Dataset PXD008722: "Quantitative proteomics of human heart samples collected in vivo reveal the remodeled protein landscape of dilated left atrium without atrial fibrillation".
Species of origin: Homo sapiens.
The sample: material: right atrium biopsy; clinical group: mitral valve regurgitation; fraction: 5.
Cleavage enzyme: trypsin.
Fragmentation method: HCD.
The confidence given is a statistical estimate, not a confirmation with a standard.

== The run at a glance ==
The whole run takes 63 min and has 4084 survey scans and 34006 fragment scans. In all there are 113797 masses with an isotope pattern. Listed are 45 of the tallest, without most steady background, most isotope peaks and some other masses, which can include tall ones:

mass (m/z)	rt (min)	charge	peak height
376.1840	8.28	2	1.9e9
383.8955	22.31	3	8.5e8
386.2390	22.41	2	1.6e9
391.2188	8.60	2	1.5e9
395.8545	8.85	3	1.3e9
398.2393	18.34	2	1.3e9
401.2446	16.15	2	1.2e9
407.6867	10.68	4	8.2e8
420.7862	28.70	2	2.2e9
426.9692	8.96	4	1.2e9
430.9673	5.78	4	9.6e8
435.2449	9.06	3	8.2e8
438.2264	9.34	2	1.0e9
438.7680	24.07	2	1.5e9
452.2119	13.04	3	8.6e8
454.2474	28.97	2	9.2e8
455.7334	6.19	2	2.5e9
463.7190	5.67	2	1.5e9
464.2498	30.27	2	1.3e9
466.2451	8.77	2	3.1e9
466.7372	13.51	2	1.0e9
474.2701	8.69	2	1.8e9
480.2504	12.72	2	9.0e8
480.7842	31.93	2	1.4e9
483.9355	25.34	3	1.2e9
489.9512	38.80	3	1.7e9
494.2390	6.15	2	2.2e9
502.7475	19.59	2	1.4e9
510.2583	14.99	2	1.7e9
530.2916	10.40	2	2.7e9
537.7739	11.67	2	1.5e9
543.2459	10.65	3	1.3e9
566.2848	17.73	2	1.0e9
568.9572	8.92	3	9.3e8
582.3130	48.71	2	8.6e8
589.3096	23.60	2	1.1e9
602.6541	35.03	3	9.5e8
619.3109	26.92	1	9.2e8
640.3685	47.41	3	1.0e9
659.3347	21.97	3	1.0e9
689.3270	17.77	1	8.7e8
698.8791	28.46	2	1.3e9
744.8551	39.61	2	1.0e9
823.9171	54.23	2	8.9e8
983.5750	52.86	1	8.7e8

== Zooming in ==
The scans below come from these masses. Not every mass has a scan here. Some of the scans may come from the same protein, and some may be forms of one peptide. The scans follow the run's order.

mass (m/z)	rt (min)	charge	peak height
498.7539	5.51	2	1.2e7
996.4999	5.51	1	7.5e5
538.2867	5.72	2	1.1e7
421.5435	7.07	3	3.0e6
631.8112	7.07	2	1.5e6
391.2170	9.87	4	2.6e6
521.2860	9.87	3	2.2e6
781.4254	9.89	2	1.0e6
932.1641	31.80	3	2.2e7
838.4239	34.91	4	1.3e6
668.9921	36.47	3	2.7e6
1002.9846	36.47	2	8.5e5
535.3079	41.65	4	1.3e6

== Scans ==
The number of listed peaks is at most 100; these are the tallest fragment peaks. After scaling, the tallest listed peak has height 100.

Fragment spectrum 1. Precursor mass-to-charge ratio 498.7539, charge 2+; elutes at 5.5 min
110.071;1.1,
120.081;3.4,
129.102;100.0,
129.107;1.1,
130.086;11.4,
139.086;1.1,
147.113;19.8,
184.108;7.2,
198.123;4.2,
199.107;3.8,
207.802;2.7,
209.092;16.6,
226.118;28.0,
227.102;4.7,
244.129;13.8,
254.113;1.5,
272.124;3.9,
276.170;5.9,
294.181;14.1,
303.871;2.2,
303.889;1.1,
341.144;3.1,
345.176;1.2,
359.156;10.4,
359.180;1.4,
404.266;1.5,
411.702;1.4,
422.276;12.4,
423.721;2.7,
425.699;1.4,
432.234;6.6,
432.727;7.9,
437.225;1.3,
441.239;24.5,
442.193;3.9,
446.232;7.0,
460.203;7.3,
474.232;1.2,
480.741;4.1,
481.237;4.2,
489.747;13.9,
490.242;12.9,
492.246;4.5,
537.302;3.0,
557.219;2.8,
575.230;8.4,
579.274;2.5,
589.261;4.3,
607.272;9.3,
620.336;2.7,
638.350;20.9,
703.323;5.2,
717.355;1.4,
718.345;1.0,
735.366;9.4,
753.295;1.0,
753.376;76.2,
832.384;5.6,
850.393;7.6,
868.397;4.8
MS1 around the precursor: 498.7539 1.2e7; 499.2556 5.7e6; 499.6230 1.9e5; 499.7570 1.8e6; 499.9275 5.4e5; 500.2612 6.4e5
Proposed peptide: DKDTDKFK
Match probability: 0.99
Peak labels: immonium F = 120.081, y1-18 = 129.102, y1-17 = 130.086, y1 = 147.113, b2-18 = 226.118, b2-17 = 227.102, b2 = 244.129, y2-18 = 276.170, y2 = 294.181, b3-18 = 341.144, KDT internal = 345.176, b3 = 359.156, y3-18 = 404.266, y3 = 422.276, b7^2 = 425.699, y7-18^2 = 432.234, y7-17^2 = 432.727, y7^2 = 441.239, b4-18 = 442.193, b4 = 460.203, p-18^2 = 489.747, p-17^2 = 490.242, TDKF internal = 492.246, y4 = 537.302, b5-18 = 557.219, b5 = 575.230, y5-18 = 620.336, y5 = 638.350, b6 = 703.323, y6-18 = 735.366, y6 = 753.376, b7-18 = 832.384, b7 = 850.393

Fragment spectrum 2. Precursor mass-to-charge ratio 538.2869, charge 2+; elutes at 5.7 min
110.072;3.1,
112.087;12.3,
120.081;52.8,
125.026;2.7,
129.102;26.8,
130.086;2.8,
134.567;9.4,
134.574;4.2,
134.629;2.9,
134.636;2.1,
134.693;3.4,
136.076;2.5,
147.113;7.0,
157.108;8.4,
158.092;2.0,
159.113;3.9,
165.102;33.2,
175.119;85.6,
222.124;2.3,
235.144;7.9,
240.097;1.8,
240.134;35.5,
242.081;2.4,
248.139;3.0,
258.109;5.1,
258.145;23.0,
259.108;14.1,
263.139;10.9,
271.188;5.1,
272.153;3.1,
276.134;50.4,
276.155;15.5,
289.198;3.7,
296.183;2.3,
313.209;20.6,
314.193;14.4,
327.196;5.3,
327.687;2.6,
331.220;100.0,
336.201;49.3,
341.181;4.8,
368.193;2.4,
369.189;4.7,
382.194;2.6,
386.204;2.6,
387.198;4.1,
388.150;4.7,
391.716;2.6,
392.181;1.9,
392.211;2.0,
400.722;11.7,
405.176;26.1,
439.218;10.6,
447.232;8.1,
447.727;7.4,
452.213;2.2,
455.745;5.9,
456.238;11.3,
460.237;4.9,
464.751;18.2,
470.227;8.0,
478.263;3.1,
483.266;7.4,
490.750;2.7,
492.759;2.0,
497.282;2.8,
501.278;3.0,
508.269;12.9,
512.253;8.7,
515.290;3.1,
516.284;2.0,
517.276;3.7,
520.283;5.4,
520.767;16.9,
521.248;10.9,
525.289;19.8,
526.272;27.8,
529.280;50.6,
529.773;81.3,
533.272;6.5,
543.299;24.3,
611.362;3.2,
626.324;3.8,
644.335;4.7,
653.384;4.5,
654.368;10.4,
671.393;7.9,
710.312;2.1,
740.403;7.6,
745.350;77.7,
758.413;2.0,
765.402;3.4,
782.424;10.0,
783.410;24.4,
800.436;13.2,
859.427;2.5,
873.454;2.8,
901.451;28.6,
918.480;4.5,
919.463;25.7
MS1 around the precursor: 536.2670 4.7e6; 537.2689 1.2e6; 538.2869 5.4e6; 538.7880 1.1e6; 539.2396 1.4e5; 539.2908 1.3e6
Proposed peptide: FQEKPDRR
Match probability: 0.99
Peak labels: immonium R-17 = 112.087, immonium F = 120.081, y1-18 = 157.108, y1-17 = 158.092, y1 = 175.119, QE-18 internal = 240.097, EK-18 internal = 240.134, a2 = 248.139, QE internal = 258.109, EK internal = 258.145, b2-17 = 259.108, y4^2 = 272.153, b2 = 276.134, y2-18 = 313.209, y2-17 = 314.193, y5-18^2 = 327.196, y5-17^2 = 327.687, y2 = 331.220, y5^2 = 336.201, KPD internal = 341.181, QEK-18 internal = 368.193, PDR internal = 369.189, QEK internal = 386.204, b3-17 = 388.150, y6-18^2 = 391.716, y6-17^2 = 392.211, y6^2 = 400.722, b3 = 405.176, y7-18^2 = 455.745, y7-17^2 = 456.238, y7^2 = 464.751, EKPD internal = 470.227, KPDR internal = 497.282, y4-18 = 525.289, y4-17 = 526.272, p-18^2 = 529.280, p-17^2 = 529.773, b4 = 533.272, y4 = 543.299, y5-18 = 653.384, y5-17 = 654.368, y5 = 671.393, b6 = 745.350, y6-18 = 782.424, y6-17 = 783.410, y6 = 800.436, a7 = 873.454, b7 = 901.451

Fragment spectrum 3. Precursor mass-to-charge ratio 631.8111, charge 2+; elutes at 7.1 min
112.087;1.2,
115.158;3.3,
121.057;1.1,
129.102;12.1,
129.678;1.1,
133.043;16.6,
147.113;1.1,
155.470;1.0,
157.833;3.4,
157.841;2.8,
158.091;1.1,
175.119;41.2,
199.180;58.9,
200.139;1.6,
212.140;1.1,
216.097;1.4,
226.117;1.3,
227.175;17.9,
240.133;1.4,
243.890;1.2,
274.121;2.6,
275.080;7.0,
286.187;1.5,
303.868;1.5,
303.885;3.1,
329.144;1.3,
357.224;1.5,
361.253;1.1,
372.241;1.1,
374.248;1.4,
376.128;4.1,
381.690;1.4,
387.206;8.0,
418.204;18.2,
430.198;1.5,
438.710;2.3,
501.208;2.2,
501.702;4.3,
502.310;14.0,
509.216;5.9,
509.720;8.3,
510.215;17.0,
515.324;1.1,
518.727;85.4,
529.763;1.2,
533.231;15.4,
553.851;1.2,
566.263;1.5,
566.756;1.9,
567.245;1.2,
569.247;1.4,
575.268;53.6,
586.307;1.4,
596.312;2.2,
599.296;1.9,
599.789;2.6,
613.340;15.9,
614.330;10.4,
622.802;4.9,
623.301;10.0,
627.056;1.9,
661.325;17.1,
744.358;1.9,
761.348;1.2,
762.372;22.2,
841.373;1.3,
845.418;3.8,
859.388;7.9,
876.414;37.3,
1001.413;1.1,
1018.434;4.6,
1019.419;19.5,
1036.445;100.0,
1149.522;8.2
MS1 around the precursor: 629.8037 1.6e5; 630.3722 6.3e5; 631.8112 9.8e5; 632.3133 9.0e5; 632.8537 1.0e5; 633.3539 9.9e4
Proposed peptide: IIC[Carbamidomethyl]NTKDNER
Match probability: 0.99
Peak labels: immonium R-17 = 112.087, immonium C(cam) = 133.043, y1-17 = 158.091, y1 = 175.119, a2 = 199.180, NT internal = 216.097, b2 = 227.175, IC[Carbamidomethyl] internal = 274.121, C[Carbamidomethyl]N internal = 275.080, C[Carbamidomethyl]NT internal = 376.128, y6^2 = 381.690, b3 = 387.206, y3 = 418.204, y7-17^2 = 430.198, y7^2 = 438.710, y8-18^2 = 509.720, y8-17^2 = 510.215, y8^2 = 518.727, y4 = 533.231, y9-18^2 = 566.263, y9-17^2 = 566.756, y9^2 = 575.268, p-18^2 = 622.802, p-17^2 = 623.301, y5 = 661.325, y6-18 = 744.358, y6 = 762.372, b7 = 845.418, y7-17 = 859.388, y7 = 876.414, y8-18 = 1018.434, y8-17 = 1019.419, y8 = 1036.445, y9 = 1149.522

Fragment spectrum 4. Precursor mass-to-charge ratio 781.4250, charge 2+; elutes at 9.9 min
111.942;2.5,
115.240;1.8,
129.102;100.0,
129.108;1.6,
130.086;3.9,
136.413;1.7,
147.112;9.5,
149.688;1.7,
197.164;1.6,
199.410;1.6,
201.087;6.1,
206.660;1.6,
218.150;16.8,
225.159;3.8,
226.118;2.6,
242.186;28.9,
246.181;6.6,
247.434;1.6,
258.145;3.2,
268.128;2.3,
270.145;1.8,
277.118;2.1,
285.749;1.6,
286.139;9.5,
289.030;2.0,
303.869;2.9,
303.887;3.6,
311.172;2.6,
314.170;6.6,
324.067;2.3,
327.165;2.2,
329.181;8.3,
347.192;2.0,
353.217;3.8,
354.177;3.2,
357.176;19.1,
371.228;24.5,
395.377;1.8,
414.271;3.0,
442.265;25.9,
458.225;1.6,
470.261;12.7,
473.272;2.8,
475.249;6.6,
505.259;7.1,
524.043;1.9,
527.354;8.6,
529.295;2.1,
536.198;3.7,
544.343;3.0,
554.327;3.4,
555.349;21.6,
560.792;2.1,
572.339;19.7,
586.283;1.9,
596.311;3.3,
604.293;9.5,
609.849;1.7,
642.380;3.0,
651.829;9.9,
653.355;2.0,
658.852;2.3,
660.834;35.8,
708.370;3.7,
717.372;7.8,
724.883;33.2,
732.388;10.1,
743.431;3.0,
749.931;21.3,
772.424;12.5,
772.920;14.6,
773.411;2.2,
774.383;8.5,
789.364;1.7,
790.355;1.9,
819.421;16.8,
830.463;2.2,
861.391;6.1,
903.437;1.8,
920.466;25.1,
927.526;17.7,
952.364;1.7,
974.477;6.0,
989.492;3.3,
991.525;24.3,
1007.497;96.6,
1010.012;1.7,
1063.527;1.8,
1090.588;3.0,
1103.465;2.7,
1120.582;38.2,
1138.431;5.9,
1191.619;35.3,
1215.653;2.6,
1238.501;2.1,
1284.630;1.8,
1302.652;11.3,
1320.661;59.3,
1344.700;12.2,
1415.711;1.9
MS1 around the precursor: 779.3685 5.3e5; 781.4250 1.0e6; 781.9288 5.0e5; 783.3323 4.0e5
Proposed peptide: LKEAISTSKEQEAK
Match probability: 0.99
Peak labels: y1-18 = 129.102, y1-17 = 130.086, y1 = 147.112, EA internal = 201.087, y2 = 218.150, b2-17 = 225.159, b2 = 242.186, KE internal = 258.145, EAI internal = 314.170, y3-18 = 329.181, y3 = 347.192, b3-18 = 353.217, b3 = 371.228, a4 = 414.271, b4 = 442.265, y4-17 = 458.225, y4 = 475.249, a5 = 527.354, b5 = 555.349, y10^2 = 560.792, y5-18 = 586.283, y11^2 = 596.311, y5 = 604.293, b6 = 642.380, y12-18^2 = 651.829, y12^2 = 660.834, b13^2 = 708.370, y13^2 = 724.883, y6 = 732.388, b7 = 743.431, p-18^2 = 772.424, p-18^2+i = 772.920, y7 = 819.421, b8 = 830.463, y8-17 = 903.437, y8 = 920.466, y9-18 = 989.492, y9 = 1007.497, y10 = 1120.582, y11 = 1191.619, b11 = 1215.653, y12-18 = 1302.652, y12 = 1320.661, b12 = 1344.700

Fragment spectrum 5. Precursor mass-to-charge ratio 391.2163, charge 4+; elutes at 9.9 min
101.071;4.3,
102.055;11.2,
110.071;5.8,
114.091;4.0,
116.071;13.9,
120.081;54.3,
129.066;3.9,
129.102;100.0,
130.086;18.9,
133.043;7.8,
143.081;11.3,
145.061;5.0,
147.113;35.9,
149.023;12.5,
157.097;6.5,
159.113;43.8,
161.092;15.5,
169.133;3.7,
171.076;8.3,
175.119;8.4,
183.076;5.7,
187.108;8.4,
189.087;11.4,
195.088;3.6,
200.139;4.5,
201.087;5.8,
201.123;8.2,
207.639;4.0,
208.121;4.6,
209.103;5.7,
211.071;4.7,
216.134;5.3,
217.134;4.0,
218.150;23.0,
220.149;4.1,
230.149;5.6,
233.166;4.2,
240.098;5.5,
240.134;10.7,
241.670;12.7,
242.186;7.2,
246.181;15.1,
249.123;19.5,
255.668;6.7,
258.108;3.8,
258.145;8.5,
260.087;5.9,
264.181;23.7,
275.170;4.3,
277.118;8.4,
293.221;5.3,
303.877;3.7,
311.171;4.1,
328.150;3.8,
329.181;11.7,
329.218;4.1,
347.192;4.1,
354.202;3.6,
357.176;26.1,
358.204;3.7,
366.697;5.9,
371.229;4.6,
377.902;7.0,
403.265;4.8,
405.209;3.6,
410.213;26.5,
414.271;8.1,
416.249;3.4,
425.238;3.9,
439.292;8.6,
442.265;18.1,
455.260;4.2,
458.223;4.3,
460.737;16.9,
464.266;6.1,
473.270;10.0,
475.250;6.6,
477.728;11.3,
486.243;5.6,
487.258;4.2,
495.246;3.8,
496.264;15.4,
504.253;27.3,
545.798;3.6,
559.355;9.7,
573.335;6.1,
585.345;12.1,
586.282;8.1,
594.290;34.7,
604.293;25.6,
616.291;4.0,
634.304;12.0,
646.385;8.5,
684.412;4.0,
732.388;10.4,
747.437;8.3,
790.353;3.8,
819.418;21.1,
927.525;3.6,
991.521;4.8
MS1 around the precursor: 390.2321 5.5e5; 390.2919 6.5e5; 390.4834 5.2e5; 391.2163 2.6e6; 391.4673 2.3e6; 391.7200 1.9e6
The same neutral mass as scan 4, in a different charge state and at about the same time. The peaks in common include scan 4's b4, y1, y2, y3, y4, y5, y6 and y7.
Proposed peptide: LKEAISTSKEQEAK
Match probability: 0.99
Peak labels: immonium Q = 101.071, immonium E = 102.055, y1-18 = 129.102, y1-17 = 130.086, y1 = 147.113, y2-18 = 200.139, y2-17 = 201.123, y2 = 218.150, b2 = 242.186, y3-18 = 329.181, y3 = 347.192, b3-17 = 354.202, y6^2 = 366.697, b3 = 371.229, y7^2 = 410.213, a4 = 414.271, b4-17 = 425.238, b4 = 442.265, y4-17 = 458.223, y8^2 = 460.737, y4 = 475.250, y9-18^2 = 495.246, y9^2 = 504.253, y5-18 = 586.282, y5 = 604.293, y6 = 732.388, y7 = 819.418

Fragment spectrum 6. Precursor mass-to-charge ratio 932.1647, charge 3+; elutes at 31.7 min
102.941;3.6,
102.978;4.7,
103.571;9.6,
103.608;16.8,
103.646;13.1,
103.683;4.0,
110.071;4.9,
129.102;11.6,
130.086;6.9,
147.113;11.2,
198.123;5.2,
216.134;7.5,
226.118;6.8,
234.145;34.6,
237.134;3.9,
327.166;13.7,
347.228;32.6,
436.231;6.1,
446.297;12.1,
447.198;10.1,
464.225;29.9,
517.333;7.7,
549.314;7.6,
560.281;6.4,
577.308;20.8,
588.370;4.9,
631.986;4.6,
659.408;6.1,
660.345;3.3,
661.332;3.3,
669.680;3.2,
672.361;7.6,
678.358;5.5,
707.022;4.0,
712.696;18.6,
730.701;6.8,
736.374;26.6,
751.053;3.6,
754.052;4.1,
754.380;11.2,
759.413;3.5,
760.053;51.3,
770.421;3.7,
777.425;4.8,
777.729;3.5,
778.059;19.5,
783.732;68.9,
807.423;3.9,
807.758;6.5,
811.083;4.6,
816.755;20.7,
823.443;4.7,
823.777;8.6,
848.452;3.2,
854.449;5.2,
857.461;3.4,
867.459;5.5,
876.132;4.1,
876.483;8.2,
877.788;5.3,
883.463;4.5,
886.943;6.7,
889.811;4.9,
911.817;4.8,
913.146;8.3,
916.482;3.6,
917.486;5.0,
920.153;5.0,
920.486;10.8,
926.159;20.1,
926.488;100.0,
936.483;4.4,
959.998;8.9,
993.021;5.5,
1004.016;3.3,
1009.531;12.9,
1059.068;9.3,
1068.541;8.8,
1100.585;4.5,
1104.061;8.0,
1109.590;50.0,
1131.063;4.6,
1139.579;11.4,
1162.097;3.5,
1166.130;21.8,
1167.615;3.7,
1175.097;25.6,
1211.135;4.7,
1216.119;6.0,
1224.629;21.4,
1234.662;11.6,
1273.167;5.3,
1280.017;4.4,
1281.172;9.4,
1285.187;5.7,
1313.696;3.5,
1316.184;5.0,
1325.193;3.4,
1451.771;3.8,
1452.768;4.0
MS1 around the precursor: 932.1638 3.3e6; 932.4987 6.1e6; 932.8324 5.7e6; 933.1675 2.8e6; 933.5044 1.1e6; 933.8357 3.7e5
Proposed peptide: KAQRYLLHGLEC[Carbamidomethyl]VVAMHQ[Deamidated]AQLISK
Match probability: 0.25
Not ruled out: KAQ[Deamidated]RYLLHGLEC[Carbamidomethyl]VVAMHQAQLISK, probability 0.05
Positional isomers that this scan does not fully resolve.
Peak labels for the first candidate: immonium H = 110.071, y1-18 = 129.102, y1-17 = 130.086, y1 = 147.113, y2-18 = 216.134, y2 = 234.145, y3 = 347.228, y5 = 588.370, y6 = 659.408, p-18^3 = 926.159, p-17^3 = 926.488, b17^2 = 1004.016, b18^2 = 1068.541, b19^2 = 1104.061, b21-17^2 = 1216.119, b21^2 = 1224.629, b22^2 = 1281.172, b23-17^2 = 1316.184, y23-17^2 = 1325.193

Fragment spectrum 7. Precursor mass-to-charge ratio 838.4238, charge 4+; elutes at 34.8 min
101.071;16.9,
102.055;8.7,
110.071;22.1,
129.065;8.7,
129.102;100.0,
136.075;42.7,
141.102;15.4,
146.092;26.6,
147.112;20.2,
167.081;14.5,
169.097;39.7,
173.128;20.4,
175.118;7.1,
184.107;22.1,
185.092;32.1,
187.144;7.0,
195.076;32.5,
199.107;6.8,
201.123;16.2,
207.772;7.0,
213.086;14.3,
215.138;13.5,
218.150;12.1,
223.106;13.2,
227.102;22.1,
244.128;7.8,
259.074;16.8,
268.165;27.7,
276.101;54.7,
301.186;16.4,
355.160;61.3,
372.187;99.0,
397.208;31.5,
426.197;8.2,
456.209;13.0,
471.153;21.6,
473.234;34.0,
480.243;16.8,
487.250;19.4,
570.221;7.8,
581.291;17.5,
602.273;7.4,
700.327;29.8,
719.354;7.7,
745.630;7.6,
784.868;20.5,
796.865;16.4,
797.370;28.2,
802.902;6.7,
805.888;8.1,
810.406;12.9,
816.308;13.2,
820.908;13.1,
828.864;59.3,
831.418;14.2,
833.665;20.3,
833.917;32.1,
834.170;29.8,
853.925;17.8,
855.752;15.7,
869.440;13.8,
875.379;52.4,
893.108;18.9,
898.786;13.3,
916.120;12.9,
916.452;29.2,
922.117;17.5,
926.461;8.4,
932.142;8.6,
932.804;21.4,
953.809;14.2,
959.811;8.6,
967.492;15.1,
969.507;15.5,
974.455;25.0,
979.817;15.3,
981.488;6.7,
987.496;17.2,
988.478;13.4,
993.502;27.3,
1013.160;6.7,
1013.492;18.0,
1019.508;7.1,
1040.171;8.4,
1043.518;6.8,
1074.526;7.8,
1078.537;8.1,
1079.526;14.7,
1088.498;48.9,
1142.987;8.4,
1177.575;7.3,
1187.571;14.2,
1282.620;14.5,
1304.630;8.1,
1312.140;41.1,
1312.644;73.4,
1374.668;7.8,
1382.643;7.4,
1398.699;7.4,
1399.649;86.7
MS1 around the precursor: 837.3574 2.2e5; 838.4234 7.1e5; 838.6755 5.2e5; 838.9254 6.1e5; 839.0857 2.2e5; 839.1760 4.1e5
Proposed peptide: no reliable match

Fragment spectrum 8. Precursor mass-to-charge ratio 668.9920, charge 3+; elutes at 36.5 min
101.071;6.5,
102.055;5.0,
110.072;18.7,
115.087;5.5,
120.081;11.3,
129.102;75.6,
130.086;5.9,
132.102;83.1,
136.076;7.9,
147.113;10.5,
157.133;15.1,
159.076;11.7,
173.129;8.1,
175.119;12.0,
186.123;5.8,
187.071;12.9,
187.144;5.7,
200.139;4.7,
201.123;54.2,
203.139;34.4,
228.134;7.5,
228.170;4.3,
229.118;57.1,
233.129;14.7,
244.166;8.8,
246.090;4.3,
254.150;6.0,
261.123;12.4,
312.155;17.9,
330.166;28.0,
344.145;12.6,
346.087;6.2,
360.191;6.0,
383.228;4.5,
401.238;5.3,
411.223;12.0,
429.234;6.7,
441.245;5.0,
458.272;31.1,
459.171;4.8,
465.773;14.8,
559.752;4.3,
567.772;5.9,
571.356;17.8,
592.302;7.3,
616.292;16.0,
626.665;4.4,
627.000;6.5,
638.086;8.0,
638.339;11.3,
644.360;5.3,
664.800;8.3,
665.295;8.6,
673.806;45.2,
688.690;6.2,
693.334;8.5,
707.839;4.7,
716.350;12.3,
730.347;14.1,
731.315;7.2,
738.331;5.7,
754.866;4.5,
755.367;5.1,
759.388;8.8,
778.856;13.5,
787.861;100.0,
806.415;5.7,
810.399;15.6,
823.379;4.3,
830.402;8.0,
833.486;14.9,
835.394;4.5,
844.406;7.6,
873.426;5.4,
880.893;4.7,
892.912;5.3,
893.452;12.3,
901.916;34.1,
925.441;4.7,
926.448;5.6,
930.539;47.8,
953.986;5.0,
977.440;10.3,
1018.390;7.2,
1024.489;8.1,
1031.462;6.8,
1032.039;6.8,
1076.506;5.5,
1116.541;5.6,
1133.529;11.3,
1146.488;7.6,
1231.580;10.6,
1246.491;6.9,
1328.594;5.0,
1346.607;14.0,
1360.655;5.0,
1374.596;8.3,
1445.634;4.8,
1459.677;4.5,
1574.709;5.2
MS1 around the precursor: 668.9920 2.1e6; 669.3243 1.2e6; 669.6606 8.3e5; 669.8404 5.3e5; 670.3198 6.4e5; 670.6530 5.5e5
Proposed peptide: VETVKSDNKDDDIDIDAI
Match probability: 0.99
Peak labels: immonium E = 102.055, y1 = 132.102, DA-28 internal = 159.076, DA internal = 187.071, a2 = 201.123, y2 = 203.139, VK internal = 228.170, b2 = 229.118, b3-18 = 312.155, b3 = 330.166, DDI internal = 344.145, DDD internal = 346.087, a4 = 401.238, b4-18 = 411.223, b4 = 429.234, DDDI internal = 459.171, b11^2 = 616.292, b6 = 644.360, b12-18^2 = 664.800, b12-17^2 = 665.295, b12^2 = 673.806, b13^2 = 730.347, b7 = 759.388, b14-18^2 = 778.856, b14^2 = 787.861, b15-18^2 = 835.394, b15^2 = 844.406, b8 = 873.426, b16-18^2 = 892.912, b16^2 = 901.916, b10 = 1116.541, b11 = 1231.580, b12-18 = 1328.594, b12 = 1346.607, b13 = 1459.677, b14 = 1574.709

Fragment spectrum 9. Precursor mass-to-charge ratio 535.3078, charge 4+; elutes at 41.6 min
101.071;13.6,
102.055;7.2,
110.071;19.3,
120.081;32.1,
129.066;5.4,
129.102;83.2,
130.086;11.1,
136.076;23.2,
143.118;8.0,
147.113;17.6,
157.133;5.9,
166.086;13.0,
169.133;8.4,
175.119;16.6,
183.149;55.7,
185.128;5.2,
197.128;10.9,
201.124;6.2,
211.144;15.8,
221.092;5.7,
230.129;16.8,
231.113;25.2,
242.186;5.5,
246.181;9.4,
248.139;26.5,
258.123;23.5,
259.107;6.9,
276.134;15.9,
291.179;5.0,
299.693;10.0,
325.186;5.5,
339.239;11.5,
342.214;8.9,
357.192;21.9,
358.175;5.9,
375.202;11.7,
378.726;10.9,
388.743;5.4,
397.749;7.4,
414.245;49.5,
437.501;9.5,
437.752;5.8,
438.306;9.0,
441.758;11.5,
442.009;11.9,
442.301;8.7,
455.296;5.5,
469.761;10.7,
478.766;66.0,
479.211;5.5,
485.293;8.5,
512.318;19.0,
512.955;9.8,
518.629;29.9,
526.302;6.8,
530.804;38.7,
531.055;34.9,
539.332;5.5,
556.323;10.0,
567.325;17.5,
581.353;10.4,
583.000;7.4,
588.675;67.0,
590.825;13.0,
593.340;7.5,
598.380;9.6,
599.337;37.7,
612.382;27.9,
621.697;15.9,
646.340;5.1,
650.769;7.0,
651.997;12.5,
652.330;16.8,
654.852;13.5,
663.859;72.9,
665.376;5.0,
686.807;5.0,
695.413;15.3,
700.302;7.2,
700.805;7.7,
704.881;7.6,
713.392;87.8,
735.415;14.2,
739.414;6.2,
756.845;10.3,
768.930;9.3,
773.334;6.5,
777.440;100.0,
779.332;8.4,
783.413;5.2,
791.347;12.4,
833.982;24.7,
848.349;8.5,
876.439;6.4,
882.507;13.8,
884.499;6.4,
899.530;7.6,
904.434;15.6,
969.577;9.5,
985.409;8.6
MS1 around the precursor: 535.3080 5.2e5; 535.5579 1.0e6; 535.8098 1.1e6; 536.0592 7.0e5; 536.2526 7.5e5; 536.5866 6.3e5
Proposed peptide: QFVPIKVEQIEAGTPGRLR
Match probability: 0.99
Peak labels: a1 = 101.071, immonium E = 102.055, immonium F = 120.081, AG internal = 129.066, VP-28 internal = 169.133, y1 = 175.119, PI-28 internal = 183.149, VP internal = 197.128, PI internal = 211.144, IK internal = 242.186, a2 = 248.139, b2-18 = 258.123, b2-17 = 259.107, b2 = 276.134, y5-17^2 = 291.179, y5^2 = 299.693, PIK internal = 339.239, b3-18 = 357.192, b3-17 = 358.175, b3 = 375.202, y7^2 = 378.726, b7-18^2 = 397.749, y8^2 = 414.245, VPIK internal = 438.306, y16^4 = 441.758, y16^4+i = 442.009, y9-18^2 = 469.761, y9^2 = 478.766, y14^3 = 518.629, b9-18^2 = 526.302, p-18^4 = 530.804, p-17^4 = 531.055, y15^3 = 556.323, b5-18 = 567.325, y5-17 = 581.353, y16^3 = 588.675, y11-17^2 = 590.825, y5 = 598.380, y11^2 = 599.337, y17^3 = 621.697, y12-18^2 = 654.852, y12^2 = 663.859, y13-17^2 = 704.881, y13^2 = 713.392, y7-17 = 739.414, y14-17^2 = 768.930, y14^2 = 777.440, y15^2 = 833.982, y16^2 = 882.507

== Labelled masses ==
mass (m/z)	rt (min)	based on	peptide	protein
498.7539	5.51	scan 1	DKDTDKFK	EIF4H
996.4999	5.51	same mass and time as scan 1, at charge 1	DKDTDKFK	EIF4H
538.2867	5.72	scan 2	FQEKPDRR	SCRN1
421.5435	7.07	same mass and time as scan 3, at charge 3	IIC[Carbamidomethyl]NTKDNER	TXNRD1
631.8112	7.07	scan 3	IIC[Carbamidomethyl]NTKDNER	TXNRD1
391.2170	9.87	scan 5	LKEAISTSKEQEAK	SNAP29
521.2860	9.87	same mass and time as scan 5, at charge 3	LKEAISTSKEQEAK	SNAP29
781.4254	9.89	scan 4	LKEAISTSKEQEAK	SNAP29
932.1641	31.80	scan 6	KAQRYLLHGLEC[Carbamidomethyl]VVAMHQ[Deamidated]AQLISK (only a guess)	EIF5, if the peptide is right
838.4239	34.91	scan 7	not assigned	-
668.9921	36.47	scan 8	VETVKSDNKDDDIDIDAI	EIF5
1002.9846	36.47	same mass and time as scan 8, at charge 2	VETVKSDNKDDDIDIDAI	EIF5
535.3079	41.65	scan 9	QFVPIKVEQIEAGTPGRLR	TXNRD1

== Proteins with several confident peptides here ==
- Scans 3 and 9: 2 peptides of Thioredoxin reductase 1, cytoplasmic (TXNRD1, Q16881). These scans cover residues 400-418 and 575-584 of its 649 residues.